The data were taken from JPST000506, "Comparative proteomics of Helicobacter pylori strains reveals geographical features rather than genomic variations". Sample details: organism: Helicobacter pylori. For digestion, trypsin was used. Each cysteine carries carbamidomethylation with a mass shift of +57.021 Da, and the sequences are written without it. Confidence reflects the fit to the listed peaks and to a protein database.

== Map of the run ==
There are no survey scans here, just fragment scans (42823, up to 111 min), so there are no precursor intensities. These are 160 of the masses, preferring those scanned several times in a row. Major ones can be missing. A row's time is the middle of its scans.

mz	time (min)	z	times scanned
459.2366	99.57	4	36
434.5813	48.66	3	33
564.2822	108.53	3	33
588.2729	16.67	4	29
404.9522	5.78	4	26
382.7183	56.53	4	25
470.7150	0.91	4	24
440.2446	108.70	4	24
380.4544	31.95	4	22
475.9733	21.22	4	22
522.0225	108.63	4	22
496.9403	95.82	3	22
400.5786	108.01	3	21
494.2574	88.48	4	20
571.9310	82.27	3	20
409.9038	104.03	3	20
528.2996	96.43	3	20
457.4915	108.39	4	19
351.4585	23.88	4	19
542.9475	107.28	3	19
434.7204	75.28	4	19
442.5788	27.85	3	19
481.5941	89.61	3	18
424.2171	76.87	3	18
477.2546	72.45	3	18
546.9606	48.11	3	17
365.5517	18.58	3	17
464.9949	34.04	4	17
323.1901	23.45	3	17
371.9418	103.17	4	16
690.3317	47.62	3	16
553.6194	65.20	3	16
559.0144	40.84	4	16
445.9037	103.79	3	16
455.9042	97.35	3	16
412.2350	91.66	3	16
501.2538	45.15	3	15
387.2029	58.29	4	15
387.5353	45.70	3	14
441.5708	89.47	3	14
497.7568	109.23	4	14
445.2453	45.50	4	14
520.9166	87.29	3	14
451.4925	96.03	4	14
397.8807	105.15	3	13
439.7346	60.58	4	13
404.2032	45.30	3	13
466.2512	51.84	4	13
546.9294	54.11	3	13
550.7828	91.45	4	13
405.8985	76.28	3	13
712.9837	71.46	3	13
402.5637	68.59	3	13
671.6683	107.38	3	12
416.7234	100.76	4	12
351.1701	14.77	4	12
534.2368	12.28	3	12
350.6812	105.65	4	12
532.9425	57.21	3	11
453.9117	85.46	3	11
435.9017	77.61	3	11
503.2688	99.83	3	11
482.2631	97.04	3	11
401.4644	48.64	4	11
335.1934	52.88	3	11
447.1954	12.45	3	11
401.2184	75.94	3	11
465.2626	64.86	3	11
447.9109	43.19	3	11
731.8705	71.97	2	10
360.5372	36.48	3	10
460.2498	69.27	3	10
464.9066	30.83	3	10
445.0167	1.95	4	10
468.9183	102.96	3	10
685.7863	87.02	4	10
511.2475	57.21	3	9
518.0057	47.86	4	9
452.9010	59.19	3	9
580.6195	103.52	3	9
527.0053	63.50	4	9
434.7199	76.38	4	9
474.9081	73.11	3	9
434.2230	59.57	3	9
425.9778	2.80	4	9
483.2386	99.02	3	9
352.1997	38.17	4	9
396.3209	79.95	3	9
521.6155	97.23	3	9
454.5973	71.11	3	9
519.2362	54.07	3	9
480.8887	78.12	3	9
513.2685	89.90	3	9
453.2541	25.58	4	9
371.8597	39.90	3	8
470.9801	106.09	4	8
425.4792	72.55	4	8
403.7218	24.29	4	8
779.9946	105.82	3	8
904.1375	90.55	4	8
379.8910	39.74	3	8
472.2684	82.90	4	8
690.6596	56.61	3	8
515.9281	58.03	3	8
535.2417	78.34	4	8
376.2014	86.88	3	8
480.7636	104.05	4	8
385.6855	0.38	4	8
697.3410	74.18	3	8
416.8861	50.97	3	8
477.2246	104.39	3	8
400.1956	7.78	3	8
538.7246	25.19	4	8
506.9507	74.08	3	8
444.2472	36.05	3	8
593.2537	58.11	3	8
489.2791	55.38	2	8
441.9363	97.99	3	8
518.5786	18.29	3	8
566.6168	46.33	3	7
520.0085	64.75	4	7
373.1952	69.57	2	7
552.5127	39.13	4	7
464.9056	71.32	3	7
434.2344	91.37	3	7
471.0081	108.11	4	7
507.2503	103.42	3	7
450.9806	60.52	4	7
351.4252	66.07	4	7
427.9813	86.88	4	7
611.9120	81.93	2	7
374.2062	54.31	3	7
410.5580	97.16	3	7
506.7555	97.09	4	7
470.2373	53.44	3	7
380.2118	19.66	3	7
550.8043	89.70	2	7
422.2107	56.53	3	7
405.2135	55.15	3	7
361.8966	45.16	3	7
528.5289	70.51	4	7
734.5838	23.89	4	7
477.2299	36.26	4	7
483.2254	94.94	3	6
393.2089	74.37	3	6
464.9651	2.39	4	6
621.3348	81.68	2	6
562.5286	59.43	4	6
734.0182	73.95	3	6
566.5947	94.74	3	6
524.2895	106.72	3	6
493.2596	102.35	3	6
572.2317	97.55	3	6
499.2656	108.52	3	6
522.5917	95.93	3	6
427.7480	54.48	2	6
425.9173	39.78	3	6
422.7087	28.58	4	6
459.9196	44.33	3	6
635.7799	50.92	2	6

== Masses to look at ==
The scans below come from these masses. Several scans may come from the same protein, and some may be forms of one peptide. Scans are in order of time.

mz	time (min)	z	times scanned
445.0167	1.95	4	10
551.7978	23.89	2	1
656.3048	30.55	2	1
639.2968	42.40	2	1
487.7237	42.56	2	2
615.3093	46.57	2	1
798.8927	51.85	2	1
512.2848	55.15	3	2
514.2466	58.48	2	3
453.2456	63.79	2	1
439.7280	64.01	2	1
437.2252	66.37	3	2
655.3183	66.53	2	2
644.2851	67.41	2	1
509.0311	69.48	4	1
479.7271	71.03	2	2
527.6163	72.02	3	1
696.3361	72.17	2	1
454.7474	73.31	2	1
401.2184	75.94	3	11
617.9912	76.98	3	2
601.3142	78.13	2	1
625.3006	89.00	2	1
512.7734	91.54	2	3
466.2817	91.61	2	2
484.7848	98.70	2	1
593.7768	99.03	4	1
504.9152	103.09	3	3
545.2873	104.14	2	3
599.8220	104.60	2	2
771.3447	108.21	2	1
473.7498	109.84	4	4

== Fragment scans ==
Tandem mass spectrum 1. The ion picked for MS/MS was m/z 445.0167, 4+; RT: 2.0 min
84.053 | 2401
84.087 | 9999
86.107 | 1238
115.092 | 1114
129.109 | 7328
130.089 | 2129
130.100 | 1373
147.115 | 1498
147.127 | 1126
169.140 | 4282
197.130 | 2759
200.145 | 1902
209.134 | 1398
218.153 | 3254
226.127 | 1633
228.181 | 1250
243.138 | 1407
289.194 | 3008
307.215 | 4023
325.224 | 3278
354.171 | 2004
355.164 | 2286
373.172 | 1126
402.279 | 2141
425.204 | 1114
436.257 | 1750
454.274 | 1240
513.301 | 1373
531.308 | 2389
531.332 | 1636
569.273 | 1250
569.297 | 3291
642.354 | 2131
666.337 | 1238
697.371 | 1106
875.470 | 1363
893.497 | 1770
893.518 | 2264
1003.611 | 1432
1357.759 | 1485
Peptide: KPVKPVKEDPQELAAK (prob. 90%)
From: Carboxyl-terminal protease (A0A6F8E842)
Fragment matches: 130.089 is y1-NH3; 147.115 is y1; 209.134 is b2-NH3; 218.153 is y2; 289.194 is y3; 307.215 is b3-H2O; 325.224 is b3; 355.164 is internal PQE; 402.279 is y4; 454.274 is internal PVKE; 513.301 is y5-H2O; 531.332 is y5; 569.297 is internal PVKED; 642.354 is y6-NH3; 1003.611 is b9-H2O; 1357.759 is b12-H2O

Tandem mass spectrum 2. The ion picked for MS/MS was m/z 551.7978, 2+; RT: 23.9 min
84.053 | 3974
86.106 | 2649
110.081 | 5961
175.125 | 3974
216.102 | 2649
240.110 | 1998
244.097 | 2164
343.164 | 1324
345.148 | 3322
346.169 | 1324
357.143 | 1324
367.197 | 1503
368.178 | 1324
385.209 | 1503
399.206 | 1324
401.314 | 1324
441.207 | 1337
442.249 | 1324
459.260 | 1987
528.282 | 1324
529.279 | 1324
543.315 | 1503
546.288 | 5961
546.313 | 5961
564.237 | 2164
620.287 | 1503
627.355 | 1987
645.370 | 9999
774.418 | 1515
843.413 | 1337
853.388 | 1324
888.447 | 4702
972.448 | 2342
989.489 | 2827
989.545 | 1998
Peptide: ITNEVSGINR (prob. 99%)
From: a variant or close relative of GMP synthase [glutamine-hydrolyzing] (guaA, Q9ZKG4)
Fragment matches: 385.209 is y3-NH3; 441.207 is b4-NH3; 442.249 is y4-NH3; 459.260 is y4; 528.282 is y5-H2O; 529.279 is y5-NH3; 546.288 is y5; 627.355 is y6-H2O; 645.370 is y6; 774.418 is y7; 888.447 is y8; 972.448 is y9-NH3; 989.489 is y9

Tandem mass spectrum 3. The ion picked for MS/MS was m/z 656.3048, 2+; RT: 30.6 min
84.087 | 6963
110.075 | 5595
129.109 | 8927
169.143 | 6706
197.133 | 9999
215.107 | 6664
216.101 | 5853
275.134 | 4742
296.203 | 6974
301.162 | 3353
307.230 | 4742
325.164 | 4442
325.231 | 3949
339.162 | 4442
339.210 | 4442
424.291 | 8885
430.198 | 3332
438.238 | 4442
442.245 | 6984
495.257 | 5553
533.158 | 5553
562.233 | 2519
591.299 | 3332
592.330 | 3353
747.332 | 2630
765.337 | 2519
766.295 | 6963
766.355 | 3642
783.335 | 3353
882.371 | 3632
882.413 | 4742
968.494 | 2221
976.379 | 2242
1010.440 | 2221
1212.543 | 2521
Peptide: VDSQVQCGFGSK (prob. 90%)
From: Uncharacterized protein HP_0122 (HP_0122, P64653)
Fragment matches: 430.198 is b4; 438.238 is y4; 495.257 is y5; 765.337 is y7-H2O; 783.335 is y7; 882.413 is y8; 1212.543 is y11

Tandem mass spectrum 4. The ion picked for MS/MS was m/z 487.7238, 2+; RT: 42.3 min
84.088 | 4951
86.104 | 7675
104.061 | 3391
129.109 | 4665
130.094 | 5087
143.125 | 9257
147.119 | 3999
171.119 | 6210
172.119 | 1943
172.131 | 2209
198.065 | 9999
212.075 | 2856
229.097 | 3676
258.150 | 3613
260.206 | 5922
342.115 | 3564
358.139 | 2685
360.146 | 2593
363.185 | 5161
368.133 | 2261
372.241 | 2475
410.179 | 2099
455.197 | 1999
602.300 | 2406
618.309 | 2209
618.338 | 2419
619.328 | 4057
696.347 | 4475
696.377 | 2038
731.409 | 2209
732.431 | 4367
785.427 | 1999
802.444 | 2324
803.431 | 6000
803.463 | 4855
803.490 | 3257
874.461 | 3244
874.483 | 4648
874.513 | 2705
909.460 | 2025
Peptide: M(ox)MYGISEK (prob. 55%) or MM(ox)YGISEK (prob. 30%)
From: Small ribosomal subunit protein uS4 (rpsD, Q9ZJT4)
Fragment matches (top candidate): 363.185 is y3; 696.347 is y6

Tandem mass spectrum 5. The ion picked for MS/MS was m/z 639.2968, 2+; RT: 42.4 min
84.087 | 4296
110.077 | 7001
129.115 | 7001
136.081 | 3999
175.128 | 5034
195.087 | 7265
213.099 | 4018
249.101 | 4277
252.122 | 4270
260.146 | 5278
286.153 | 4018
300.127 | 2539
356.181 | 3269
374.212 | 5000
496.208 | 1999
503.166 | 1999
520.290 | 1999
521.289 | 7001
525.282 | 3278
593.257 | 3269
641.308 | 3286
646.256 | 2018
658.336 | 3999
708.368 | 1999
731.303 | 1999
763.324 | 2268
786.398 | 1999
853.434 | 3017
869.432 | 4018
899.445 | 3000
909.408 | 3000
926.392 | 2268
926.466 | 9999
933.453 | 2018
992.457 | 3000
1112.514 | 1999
Peptide: TWGM(ox)QHFAQR (prob. 98%)
From: GMP synthase [glutamine-hydrolyzing] (guaA, Q9ZKG4)
Fragment matches: 286.153 is y2-NH3; 374.212 is y3; 521.289 is y4; 641.308 is y5-NH3; 658.336 is y5; 786.398 is y6; 869.432 is y7-CH4SO; 933.453 is y7

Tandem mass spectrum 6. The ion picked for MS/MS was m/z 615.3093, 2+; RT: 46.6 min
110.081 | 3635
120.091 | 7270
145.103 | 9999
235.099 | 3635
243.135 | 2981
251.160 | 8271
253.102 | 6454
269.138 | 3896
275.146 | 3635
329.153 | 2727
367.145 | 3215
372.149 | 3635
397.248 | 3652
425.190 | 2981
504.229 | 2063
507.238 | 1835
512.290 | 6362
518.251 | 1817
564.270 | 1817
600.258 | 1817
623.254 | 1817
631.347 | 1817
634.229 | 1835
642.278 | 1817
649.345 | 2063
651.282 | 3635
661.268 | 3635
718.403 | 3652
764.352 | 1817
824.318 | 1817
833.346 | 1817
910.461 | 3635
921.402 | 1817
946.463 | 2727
Peptide: TAFFNHDHLK (prob. 90%)
From: a variant or close relative of Oxygen-independent coproporphyrinogen III oxidase (hemN, O25376)
Fragment matches: 397.248 is y3; 512.290 is y4; 649.345 is y5; 833.346 is b7; 910.461 is y7

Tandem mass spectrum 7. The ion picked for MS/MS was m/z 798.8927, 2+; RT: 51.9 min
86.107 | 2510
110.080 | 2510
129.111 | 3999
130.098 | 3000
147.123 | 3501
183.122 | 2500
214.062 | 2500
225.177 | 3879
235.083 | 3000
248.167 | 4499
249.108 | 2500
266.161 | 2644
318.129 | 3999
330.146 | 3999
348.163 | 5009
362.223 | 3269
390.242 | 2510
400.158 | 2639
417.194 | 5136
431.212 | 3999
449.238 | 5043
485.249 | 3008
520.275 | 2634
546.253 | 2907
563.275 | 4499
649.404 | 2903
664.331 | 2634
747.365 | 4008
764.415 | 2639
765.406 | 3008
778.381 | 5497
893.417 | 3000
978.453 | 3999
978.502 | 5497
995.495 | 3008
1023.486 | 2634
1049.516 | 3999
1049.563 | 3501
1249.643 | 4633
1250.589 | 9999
Peptide: VTM(ox)SLASINTNSNTK (prob. 99%)
From: Energy transducer TonB (BIZ48_04430, A0A1Q9J920)
Fragment matches: 330.146 is b3-H2O; 348.163 is b3; 449.238 is y4; 546.253 is y5-NH3; 563.275 is y5; 664.331 is y6; 778.381 is y7; 978.502 is y9; 1049.516 is y10; 1249.643 is y12

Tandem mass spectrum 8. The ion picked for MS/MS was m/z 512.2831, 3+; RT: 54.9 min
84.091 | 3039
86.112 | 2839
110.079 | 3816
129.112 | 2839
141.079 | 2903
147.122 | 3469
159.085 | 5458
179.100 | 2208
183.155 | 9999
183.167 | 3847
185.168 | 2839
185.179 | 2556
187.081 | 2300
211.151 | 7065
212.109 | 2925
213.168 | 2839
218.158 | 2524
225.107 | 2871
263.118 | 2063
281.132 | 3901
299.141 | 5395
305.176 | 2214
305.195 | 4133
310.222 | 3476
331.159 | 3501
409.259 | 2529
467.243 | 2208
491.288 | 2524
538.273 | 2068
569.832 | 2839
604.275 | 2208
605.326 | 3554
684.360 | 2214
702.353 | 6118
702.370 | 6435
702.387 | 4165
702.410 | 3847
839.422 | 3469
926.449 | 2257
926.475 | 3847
Peptide: GEPIVISHPNSVSAK (prob. 90%)
From: Iron-sulfur cluster carrier protein (mrp, O24999)
Fragment matches: 305.176 is y3; 491.288 is y5; 605.326 is y6; 684.360 is y7-H2O; 702.370 is y7; 839.422 is y8; 926.475 is y9

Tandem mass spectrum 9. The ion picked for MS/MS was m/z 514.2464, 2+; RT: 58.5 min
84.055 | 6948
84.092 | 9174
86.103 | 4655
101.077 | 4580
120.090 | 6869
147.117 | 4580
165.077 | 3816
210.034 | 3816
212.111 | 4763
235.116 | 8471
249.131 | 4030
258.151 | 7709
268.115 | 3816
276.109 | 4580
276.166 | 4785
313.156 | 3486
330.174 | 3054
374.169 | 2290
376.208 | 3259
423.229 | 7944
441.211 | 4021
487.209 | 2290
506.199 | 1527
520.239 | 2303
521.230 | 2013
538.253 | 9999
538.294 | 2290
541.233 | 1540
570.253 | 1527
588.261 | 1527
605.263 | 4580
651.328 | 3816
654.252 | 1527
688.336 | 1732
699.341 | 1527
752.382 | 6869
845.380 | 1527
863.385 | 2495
Peptide: M(ox)QTIDFEK (prob. 99%)
From: Oxygen-independent coproporphyrinogen III oxidase (hemN, O25376)
Fragment matches: 423.229 is y3; 520.239 is y4-H2O; 521.230 is y4-NH3; 538.253 is y4; 605.263 is b5; 651.328 is y5; 688.336 is b6-CH4SO; 752.382 is y6

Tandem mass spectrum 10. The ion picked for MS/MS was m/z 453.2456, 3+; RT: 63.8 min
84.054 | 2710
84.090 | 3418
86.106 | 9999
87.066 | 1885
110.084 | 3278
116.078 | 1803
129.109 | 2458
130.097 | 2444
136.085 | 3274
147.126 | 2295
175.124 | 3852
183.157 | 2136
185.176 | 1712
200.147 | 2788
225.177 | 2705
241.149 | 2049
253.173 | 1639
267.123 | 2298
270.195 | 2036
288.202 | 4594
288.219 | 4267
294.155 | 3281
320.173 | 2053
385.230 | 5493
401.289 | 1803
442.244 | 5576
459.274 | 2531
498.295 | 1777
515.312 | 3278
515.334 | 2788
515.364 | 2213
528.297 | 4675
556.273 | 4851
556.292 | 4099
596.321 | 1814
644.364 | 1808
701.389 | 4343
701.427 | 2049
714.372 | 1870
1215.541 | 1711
Peptide: RLDGNTGENLIR (prob. 99%)
From: Small ribosomal subunit protein uS4 (rpsD, Q9ZJT4)
Fragment matches: 270.195 is b2; 288.202 is y2; 401.289 is y3; 442.244 is b4; 498.295 is y4-NH3; 515.334 is y4; 556.292 is b5; 644.364 is y5; 701.389 is y6

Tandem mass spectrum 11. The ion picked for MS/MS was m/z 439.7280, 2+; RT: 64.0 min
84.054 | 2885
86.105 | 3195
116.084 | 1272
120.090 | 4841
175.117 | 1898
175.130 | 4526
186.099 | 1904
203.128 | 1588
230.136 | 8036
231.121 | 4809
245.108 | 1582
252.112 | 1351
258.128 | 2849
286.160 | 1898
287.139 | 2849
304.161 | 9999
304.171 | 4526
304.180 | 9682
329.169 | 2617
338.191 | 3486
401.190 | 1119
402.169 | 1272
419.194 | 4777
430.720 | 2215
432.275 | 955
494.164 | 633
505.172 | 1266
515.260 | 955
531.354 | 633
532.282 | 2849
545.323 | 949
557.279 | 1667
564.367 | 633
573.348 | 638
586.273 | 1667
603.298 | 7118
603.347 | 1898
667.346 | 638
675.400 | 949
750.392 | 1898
Peptide: QFALDER (prob. 99%)
From: Glycosyltransferase family 4 protein (HGK51_04875, A0ABD7CDQ9)
Fragment matches: 175.117 is y1; 258.128 is b2-H2O; 287.139 is y2-NH3; 304.161 is y2; 329.169 is b3-H2O; 402.169 is y3-NH3; 419.194 is y3; 430.720 is parent-H2O^2; 532.282 is y4; 557.279 is b5-H2O; 586.273 is y5-NH3; 603.298 is y5; 750.392 is y6

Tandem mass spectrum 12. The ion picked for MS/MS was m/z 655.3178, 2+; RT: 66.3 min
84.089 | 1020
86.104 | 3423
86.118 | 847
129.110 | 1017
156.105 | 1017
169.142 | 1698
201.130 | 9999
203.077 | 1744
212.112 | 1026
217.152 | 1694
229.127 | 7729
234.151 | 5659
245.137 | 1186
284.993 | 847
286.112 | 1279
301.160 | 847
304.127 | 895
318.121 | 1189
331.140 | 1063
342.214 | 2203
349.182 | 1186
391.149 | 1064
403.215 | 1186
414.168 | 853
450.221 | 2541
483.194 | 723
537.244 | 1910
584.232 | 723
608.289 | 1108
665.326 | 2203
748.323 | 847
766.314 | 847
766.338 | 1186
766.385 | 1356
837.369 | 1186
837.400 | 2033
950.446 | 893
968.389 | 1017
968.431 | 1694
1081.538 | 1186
Peptide: DIIMATGASTDSK (prob. 90%)
From: Purine nucleoside phosphorylase DeoD-type (deoD, P56463)
Fragment matches: 450.221 is y4; 537.244 is y5; 608.289 is y6; 837.400 is y9; 968.431 is y10; 1081.538 is y11

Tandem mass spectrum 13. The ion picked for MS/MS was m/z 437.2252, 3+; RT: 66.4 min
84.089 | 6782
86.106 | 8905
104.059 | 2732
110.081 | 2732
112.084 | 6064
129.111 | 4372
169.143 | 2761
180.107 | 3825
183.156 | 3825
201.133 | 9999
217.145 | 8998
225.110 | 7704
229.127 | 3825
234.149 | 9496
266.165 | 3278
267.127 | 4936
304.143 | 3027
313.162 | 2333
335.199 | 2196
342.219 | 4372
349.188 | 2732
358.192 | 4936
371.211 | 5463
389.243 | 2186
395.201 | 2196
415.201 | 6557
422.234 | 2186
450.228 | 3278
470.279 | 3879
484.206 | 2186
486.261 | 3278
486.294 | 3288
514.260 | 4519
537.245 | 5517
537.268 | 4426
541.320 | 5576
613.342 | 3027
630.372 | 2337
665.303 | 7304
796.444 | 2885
Peptide: DIIMATGASTDSK (prob. 90%)
From: Purine nucleoside phosphorylase DeoD-type (deoD, P56463)
Fragment matches: 234.149 is y2; 537.245 is y5; 665.303 is y7

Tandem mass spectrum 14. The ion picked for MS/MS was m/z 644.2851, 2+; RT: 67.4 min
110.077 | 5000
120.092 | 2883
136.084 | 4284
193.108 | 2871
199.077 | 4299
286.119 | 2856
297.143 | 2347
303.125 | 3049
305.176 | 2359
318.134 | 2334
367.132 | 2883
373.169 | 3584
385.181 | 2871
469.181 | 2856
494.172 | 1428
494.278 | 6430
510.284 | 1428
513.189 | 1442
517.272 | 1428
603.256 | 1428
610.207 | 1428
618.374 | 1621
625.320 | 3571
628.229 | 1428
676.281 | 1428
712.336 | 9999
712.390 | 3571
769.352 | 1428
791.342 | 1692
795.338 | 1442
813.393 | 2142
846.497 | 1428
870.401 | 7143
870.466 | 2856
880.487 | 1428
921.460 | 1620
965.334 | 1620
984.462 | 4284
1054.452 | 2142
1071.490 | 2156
Peptide: DTSNGTSMTAFR (prob. 99%)
From: Glycosyltransferase family 4 protein (HGK51_04875, A0ABD7CDQ9)
Fragment matches: 494.278 is y4; 625.320 is y5; 712.336 is y6; 813.393 is y7; 870.401 is y8; 984.462 is y9; 1054.452 is y10-NH3; 1071.490 is y10

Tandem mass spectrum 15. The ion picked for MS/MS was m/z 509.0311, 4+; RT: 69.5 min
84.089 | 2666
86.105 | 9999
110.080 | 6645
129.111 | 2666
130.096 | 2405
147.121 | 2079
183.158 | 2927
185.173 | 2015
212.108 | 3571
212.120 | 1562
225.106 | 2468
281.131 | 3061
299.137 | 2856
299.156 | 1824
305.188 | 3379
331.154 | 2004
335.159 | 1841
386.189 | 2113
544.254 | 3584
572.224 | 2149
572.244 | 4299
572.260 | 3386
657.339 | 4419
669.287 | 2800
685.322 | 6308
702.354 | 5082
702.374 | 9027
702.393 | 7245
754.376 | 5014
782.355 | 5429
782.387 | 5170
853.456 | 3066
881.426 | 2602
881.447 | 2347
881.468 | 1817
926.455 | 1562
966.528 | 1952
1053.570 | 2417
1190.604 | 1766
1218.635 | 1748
Peptide: LGGDRGEPIVISHPNSVSAK (prob. 90%)
From: Iron-sulfur cluster carrier protein (mrp, O24999)
Fragment matches: 129.111 is immonium R; 305.188 is y3; 657.339 is b13-H2O^2; 685.322 is b7; 702.374 is y7; 754.376 is a8; 782.387 is b8; 926.455 is y9

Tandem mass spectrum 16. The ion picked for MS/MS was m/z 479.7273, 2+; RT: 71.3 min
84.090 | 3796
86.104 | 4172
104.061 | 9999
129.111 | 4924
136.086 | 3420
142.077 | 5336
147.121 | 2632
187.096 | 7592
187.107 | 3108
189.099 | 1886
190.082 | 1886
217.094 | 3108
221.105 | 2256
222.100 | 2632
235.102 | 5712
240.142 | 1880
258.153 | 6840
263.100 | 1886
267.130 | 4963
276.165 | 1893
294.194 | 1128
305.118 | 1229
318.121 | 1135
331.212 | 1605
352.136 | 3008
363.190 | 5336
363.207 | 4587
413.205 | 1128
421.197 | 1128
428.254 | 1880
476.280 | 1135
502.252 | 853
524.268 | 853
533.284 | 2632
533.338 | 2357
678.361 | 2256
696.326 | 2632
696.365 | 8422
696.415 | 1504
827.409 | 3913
Peptide: MMYGISEK (prob. 99%)
From: Small ribosomal subunit protein uS4 (rpsD, Q9ZJT4)
Fragment matches: 258.153 is y2-H2O; 363.190 is y3; 476.280 is y4; 533.284 is y5; 678.361 is y6-H2O; 696.365 is y6; 827.409 is y7

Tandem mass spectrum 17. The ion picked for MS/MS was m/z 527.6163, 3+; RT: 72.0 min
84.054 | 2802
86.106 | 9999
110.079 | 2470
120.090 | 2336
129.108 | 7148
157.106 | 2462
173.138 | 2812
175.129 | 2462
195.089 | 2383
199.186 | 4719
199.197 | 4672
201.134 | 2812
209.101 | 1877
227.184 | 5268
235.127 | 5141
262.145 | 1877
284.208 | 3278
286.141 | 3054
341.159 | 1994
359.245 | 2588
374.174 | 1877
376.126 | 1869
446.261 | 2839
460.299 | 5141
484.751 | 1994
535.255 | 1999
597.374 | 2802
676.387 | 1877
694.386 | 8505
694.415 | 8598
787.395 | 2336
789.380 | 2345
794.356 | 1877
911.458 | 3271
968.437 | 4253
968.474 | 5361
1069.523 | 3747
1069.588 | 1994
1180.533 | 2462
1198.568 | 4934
Peptide: IIGVETGGCPHTAIR (prob. 90%)
From: Urease accessory protein UreG (ureG, Q9ZMZ7)
Fragment matches: 286.141 is internal GVE; 359.245 is y3; 535.255 is y10^2; 676.387 is y6-H2O; 694.386 is y6; 911.458 is y8; 968.474 is y9; 1069.523 is y10; 1180.533 is y11-H2O; 1198.568 is y11

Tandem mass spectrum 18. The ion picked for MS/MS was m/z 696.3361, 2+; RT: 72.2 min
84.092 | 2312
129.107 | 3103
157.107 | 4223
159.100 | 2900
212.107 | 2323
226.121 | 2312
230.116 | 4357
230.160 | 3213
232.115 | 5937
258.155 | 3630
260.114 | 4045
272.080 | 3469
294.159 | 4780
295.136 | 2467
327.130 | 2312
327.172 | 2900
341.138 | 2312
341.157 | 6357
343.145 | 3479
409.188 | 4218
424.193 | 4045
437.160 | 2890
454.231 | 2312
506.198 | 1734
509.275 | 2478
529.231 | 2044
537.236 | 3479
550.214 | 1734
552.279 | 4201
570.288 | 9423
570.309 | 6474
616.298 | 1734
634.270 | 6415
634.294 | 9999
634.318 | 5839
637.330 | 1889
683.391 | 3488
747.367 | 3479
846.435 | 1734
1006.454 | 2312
Peptide: GVTQCVIPGADM(ox)K (prob. 90%)
From: Deoxyribonuclease YcfH (ycfH, A0AAD1DDE2)
Fragment matches: 537.236 is y5; 570.288 is y6-CH4SO; 634.294 is y6; 747.367 is y7; 846.435 is y8; 1006.454 is y9

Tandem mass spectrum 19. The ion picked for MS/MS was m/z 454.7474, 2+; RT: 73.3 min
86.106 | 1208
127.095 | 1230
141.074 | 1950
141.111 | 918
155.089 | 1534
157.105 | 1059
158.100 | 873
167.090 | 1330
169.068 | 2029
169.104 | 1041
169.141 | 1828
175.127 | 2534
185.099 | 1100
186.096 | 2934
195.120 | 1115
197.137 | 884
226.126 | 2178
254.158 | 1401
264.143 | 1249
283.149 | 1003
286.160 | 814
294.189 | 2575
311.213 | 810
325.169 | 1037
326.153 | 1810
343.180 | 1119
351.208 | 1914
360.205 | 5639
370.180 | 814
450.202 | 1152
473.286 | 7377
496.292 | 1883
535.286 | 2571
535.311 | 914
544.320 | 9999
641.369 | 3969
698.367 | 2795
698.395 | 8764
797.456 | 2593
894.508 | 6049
Peptide: no reliable match

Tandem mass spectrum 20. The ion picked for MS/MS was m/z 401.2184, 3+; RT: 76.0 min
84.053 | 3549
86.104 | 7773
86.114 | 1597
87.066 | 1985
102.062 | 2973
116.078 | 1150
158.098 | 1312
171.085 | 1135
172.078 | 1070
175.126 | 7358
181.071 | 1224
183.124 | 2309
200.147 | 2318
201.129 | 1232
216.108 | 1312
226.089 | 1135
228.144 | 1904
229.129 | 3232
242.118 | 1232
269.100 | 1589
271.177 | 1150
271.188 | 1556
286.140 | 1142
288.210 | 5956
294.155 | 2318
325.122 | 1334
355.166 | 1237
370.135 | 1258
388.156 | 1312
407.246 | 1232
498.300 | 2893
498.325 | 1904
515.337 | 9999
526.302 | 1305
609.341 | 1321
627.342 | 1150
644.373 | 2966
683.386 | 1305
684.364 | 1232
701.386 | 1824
Relative to scan 10, this peptide measures about 156.08 Da lighter. Shared peaks include that scan's y4, y5 and y6.
Peptide: LDGNTGENLIR (prob. 90%)
From: Small ribosomal subunit protein uS4 (rpsD, Q9ZJT4)
Fragment matches: 271.177 is y2-NH3; 286.140 is b3; 498.300 is y4-NH3; 515.337 is y4; 627.342 is y5-NH3; 644.373 is y5; 683.386 is y6-H2O; 684.364 is y6-NH3; 701.386 is y6

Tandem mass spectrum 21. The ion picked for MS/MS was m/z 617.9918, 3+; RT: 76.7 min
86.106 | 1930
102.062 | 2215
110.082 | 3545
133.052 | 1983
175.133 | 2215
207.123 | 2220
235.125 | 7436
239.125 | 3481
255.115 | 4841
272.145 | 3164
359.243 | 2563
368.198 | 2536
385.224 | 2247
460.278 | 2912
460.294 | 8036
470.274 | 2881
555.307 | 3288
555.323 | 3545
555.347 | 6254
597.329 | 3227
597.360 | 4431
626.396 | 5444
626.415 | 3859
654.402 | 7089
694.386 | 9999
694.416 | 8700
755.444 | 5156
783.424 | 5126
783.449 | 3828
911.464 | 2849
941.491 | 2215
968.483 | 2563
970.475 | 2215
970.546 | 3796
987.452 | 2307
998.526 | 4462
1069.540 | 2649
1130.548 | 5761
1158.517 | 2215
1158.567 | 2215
Against scan 17, this peptide measures about 271.13 Da heavier. Shared peaks include scan 17's y3, y6, y8, y9 and y10.
Peptide: DRIIGVETGGCPHTAIR (prob. 99%)
From: Urease accessory protein UreG (ureG, Q9ZMZ7)
Fragment matches: 255.115 is b2-NH3; 359.243 is y3; 368.198 is b3-NH3; 385.224 is b3; 460.294 is y4; 555.323 is b5; 597.360 is y5; 654.402 is b6; 694.386 is y6; 755.444 is a7; 783.424 is b7; 911.464 is y8; 941.491 is b9; 968.483 is y9; 970.546 is a10; 998.526 is b10; 1069.540 is y10; 1158.567 is b11

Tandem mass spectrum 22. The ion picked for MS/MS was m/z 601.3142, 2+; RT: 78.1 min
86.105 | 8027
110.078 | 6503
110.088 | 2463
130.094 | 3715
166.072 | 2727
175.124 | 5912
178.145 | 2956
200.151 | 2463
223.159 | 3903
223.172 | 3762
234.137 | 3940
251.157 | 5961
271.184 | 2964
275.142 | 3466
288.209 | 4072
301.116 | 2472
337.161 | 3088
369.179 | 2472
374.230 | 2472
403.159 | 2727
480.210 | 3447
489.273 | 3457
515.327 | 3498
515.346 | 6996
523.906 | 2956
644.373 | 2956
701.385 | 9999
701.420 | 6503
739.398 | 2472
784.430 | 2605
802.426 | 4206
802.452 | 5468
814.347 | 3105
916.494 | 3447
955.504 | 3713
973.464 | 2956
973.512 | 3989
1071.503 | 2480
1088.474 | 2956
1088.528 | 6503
Same neutral mass as scan 20, at another charge, but 2 min later. Shared peaks include that scan's y4, y5 and y6.
Peptide: LDGNTGENLIR (prob. 99%)
From: Small ribosomal subunit protein uS4 (rpsD, Q9ZJT4)
Fragment matches: 301.116 is internal GEN; 515.327 is y4; 644.373 is y5; 701.385 is y6; 784.430 is y7-H2O; 802.452 is y7; 916.494 is y8; 955.504 is y9-H2O; 973.512 is y9; 1071.503 is y10-NH3; 1088.528 is y10

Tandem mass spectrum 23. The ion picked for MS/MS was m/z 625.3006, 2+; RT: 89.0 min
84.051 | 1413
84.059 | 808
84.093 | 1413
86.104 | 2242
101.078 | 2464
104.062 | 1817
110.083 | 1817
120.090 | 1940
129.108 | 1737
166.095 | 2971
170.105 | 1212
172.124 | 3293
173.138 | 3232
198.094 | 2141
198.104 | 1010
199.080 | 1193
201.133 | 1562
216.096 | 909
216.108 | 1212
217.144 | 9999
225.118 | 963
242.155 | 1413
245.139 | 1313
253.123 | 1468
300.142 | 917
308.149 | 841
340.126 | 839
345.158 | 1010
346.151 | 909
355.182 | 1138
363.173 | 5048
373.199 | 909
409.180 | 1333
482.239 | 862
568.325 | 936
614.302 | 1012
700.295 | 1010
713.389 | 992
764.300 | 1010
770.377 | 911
Peptide: SLVWMSHM(ox)DK (prob. 40%) or SLVWM(ox)SHMDK (prob. 20%)
From: GMP synthase [glutamine-hydrolyzing] (guaA, Q9ZKG4), if the peptide is right
Fragment matches (top candidate): 409.180 is y3; 482.239 is y4-CH4SO; 764.300 is y6

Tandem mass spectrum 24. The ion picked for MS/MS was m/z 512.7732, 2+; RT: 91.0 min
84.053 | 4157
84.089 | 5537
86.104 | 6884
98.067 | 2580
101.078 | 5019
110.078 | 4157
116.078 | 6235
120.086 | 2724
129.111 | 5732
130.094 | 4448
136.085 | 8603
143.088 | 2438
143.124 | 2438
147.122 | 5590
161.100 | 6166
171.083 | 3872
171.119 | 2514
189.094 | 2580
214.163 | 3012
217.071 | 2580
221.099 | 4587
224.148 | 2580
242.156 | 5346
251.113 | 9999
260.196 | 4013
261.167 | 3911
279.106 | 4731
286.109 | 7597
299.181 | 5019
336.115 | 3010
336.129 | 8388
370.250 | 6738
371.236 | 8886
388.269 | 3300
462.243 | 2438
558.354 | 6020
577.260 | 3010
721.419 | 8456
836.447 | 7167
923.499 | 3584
Peptide: TSDYGLQLK (prob. 99%)
From: Small ribosomal subunit protein uS4 (rpsD, Q9ZJT4)
Fragment matches: 260.196 is y2; 336.115 is internal DYG; 462.243 is y8^2; 558.354 is y5; 721.419 is y6; 836.447 is y7

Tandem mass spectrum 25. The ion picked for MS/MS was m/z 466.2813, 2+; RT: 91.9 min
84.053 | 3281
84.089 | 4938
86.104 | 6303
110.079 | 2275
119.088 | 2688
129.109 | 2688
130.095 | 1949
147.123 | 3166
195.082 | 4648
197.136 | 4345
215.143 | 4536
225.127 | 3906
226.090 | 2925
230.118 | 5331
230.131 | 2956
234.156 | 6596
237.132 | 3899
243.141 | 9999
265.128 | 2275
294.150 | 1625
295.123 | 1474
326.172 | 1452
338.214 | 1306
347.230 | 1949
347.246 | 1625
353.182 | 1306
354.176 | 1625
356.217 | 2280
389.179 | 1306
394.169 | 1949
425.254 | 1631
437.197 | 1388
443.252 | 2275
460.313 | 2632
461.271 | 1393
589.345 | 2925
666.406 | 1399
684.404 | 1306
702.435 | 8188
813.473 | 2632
Peptide: TQIELLSK (prob. 95%)
From: SH3 domain-containing protein (F7218_02150, A0A7K1NZ34)
Fragment matches: 230.118 is b2; 326.172 is b3-NH3; 347.230 is y3; 356.217 is internal IEL; 443.252 is internal ELLS; 460.313 is y4; 589.345 is y5; 702.435 is y6; 813.473 is y7-NH3

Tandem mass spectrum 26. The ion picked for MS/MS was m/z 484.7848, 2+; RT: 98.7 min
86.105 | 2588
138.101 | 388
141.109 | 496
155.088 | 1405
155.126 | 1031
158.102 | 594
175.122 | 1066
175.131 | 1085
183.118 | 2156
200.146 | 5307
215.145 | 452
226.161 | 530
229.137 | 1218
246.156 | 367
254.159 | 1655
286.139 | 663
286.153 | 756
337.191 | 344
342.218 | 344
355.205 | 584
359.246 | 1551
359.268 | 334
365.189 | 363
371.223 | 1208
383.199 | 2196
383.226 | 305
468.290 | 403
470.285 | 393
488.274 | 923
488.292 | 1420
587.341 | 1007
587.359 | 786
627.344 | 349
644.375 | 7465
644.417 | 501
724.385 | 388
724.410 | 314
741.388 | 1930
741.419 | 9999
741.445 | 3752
Peptide: NLPGVEIAR (prob. 99%)
From: Agmatine deiminase (HGK51_00240, A0ABD7CA78)
Fragment matches: 175.122 is y1; 246.156 is y2; 342.218 is y3-NH3; 359.246 is y3; 365.189 is b4-NH3; 371.223 is y7^2; 470.285 is y4-H2O; 488.274 is y4; 587.359 is y5; 627.344 is y6-NH3; 644.375 is y6; 724.410 is y7-NH3; 741.419 is y7

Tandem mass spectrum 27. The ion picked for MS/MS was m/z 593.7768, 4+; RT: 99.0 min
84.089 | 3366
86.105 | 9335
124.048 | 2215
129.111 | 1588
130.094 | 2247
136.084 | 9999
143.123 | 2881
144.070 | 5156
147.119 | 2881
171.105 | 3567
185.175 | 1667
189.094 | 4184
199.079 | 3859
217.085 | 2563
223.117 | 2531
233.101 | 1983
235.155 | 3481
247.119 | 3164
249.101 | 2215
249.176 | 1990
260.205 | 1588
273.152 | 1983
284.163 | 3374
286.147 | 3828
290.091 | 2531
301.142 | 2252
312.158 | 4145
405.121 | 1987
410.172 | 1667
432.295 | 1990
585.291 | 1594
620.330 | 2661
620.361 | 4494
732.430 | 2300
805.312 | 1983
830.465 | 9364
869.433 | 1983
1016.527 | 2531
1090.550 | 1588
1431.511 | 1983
Peptide: DTIVYSACEDKNDEHYTALK (prob. 60%)
From: Agmatine deiminase (HGK51_00240, A0ABD7CA78), if the peptide is right
Fragment matches: 217.085 is b2; 312.158 is b3-H2O

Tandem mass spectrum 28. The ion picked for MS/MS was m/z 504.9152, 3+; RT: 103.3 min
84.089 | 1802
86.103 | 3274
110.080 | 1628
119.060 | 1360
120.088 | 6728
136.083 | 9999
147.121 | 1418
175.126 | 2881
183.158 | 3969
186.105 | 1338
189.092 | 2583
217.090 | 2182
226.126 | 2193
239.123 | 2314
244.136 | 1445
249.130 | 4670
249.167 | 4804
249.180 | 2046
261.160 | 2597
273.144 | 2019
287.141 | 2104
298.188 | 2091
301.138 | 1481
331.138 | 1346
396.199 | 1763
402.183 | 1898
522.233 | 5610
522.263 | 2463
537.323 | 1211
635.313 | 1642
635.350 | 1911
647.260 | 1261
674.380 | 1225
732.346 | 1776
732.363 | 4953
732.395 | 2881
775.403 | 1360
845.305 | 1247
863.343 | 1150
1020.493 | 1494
Peptide: YISENMTHYINK (prob. 90%)
From: site-specific DNA-methyltransferase (adenine-specific) (EC518_01845, A0A438XZ86)
Fragment matches: 261.160 is y2; 775.403 is y6; 1020.493 is y8

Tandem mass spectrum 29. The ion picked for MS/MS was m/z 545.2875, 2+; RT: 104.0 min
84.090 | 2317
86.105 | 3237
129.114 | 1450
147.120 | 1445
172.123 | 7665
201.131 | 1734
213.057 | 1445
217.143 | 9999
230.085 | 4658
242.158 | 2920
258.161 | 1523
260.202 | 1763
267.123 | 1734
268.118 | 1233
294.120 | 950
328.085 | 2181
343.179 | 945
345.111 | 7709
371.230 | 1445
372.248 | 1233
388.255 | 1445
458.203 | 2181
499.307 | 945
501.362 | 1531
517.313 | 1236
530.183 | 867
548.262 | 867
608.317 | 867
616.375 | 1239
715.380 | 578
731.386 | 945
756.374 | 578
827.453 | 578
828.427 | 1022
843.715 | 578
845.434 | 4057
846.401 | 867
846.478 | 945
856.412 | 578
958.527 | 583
Peptide: MINDDIQLK (prob. 90%)
From: Carboxyl-terminal protease (A0A6F8E842)
Fragment matches: 260.202 is y2; 371.230 is y3-NH3; 388.255 is y3; 616.375 is y5; 731.386 is y6; 845.434 is y7; 958.527 is y8

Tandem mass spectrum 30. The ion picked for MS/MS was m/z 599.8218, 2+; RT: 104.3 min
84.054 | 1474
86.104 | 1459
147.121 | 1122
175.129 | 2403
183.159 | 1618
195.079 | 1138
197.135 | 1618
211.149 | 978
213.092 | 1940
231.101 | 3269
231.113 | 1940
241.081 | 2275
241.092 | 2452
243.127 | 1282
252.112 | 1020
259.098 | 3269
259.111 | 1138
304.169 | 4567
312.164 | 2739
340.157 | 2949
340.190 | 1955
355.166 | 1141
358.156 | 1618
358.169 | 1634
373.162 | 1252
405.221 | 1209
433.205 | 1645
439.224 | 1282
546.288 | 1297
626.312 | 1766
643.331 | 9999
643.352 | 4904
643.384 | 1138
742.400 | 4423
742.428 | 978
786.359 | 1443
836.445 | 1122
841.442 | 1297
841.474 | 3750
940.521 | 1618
Peptide: EEVVVPIEER (prob. 99%)
From: Small ribosomal subunit protein uS4 (rpsD, Q9ZJT4)
Fragment matches: 231.101 is a2; 241.081 is b2-H2O; 340.157 is b3-H2O; 358.156 is b3; 433.205 is y3; 439.224 is b4-H2O; 546.288 is y4; 626.312 is y5-NH3; 643.331 is y5; 742.400 is y6; 841.474 is y7; 940.521 is y8

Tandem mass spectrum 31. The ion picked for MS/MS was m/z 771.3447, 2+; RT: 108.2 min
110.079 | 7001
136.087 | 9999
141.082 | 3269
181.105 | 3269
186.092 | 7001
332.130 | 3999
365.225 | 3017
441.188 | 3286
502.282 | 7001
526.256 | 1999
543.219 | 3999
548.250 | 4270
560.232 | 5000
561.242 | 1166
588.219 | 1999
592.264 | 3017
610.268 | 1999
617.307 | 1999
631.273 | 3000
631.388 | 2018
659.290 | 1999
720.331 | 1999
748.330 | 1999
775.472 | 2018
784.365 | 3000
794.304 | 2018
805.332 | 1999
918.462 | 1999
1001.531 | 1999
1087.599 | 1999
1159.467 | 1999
Peptide: ANYQM(ox)IGMDHFAK (prob. 90%)
From: Oxygen-independent coproporphyrinogen III oxidase (hemN, O25376)
Fragment matches: 186.092 is b2; 332.130 is b3-NH3; 365.225 is y3; 502.282 is y4; 617.307 is y5; 748.330 is y6; 918.462 is y8; 1159.467 is b10-H2O

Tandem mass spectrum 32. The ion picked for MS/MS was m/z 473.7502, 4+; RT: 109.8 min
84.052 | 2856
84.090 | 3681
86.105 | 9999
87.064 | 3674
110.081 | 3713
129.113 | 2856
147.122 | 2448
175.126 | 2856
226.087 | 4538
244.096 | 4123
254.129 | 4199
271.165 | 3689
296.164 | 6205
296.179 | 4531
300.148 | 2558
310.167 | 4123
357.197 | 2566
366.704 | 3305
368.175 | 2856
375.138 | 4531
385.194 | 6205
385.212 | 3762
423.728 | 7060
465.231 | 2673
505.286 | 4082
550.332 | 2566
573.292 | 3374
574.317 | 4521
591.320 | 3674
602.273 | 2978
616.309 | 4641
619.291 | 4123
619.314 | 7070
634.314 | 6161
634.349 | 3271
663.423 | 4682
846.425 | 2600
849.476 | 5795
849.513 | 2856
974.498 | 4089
Peptide: NRNPHLNQNGIENMLK (prob. 99%)
From: a variant or close relative of Agmatine deiminase (HGK51_00240, A0ABD7CA78)
Fragment matches: 129.113 is immonium R; 254.129 is b2-NH3; 357.197 is a3; 366.704 is b6^2; 368.175 is b3-NH3; 375.138 is internal ENM; 385.194 is b3; 423.728 is b7^2; 465.231 is b4-NH3; 505.286 is y4; 573.292 is b10^2; 591.320 is a5; 602.273 is b5-NH3; 616.309 is y5-H2O; 619.314 is b5; 634.314 is y5; 846.425 is b7; 974.498 is b8

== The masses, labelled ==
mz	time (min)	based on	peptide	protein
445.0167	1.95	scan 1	KPVKPVKEDPQELAAK	Carboxyl-terminal protease (A0A6F8E842)
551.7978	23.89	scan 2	ITNEVSGINR	a variant or close relative of guaA
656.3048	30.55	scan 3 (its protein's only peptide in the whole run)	VDSQVQCGFGSK	HP_0122 (rests on one peptide)
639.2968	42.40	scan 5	TWGM(ox)QHFAQR	guaA
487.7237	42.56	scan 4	M(ox)MYGISEK (site uncertain)	rpsD
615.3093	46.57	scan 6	TAFFNHDHLK	a variant or close relative of hemN
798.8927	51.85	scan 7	VTM(ox)SLASINTNSNTK	Energy transducer TonB (A0A1Q9J920)
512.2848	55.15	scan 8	GEPIVISHPNSVSAK	mrp
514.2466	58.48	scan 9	M(ox)QTIDFEK	hemN
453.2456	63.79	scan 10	RLDGNTGENLIR	rpsD
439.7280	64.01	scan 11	QFALDER	Glycosyltransferase family 4 protein (A0ABD7CDQ9)
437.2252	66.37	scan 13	DIIMATGASTDSK	deoD
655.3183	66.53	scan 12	DIIMATGASTDSK	deoD
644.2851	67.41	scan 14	DTSNGTSMTAFR	Glycosyltransferase family 4 protein (A0ABD7CDQ9)
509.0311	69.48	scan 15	LGGDRGEPIVISHPNSVSAK	mrp
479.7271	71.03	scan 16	MMYGISEK	rpsD
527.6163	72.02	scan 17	IIGVETGGCPHTAIR	ureG
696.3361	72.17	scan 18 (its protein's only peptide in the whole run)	GVTQCVIPGADM(ox)K	ycfH (rests on one peptide)
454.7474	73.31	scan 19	unknown	-
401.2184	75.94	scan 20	LDGNTGENLIR	rpsD
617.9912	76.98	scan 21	DRIIGVETGGCPHTAIR	ureG
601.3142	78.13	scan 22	LDGNTGENLIR	rpsD
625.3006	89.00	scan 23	SLVWMSHM(ox)DK (only a guess)	guaA, if the peptide is right
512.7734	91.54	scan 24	TSDYGLQLK	rpsD
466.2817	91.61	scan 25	TQIELLSK	SH3 domain-containing protein (A0A7K1NZ34)
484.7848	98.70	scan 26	NLPGVEIAR	Agmatine deiminase (A0ABD7CA78)
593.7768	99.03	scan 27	DTIVYSACEDKNDEHYTALK (uncertain)	Agmatine deiminase (A0ABD7CA78), if the peptide is right
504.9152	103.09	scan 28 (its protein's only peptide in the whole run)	YISENMTHYINK	site-specific DNA-methyltransferase (adenine-specific) (A0A438XZ86) (rests on one peptide)
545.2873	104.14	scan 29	MINDDIQLK	Carboxyl-terminal protease (A0A6F8E842)
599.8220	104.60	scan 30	EEVVVPIEER	rpsD
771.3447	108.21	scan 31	ANYQM(ox)IGMDHFAK	hemN
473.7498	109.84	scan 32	NRNPHLNQNGIENMLK	a variant or close relative of Agmatine deiminase (A0ABD7CA78)

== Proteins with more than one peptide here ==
- Scans 1 and 29: 2 peptides of Carboxyl-terminal protease (A0A6F8E842). These scans cover residues 27-42 and 422-430 of its 454 residues.
- Scans 2 and 5: 2 peptides of GMP synthase [glutamine-hydrolyzing] (guaA, Q9ZKG4) or of its close relatives. Scan 23 may belong here too.
- Scans 4, 10, 16, 20, 22, 24 and 30: 5 peptides of Small ribosomal subunit protein uS4 (rpsD, Q9ZJT4). These scans cover residues 50-58, 65-72, 83-94 and 191-200 of its 208 residues.
- Scans 6, 9 and 31: 3 peptides of Oxygen-independent coproporphyrinogen III oxidase (hemN, O25376) or of its close relatives.
- Scans 8 and 15: 2 peptides of Iron-sulfur cluster carrier protein (mrp, O24999). These scans cover residues 312-331 of its 368 residues.
- Scans 11 and 14: 2 peptides of Glycosyltransferase family 4 protein (HGK51_04875, A0ABD7CDQ9). These scans cover residues 12-23 and 313-319 of its 389 residues.
- Scans 17 and 21: 2 peptides of Urease accessory protein UreG (ureG, Q9ZMZ7). These scans cover residues 56-72 of its 199 residues.
- Scans 26 and 32: 2 peptides of Agmatine deiminase (HGK51_00240, A0ABD7CA78) or of its close relatives. Scan 27 may belong here too.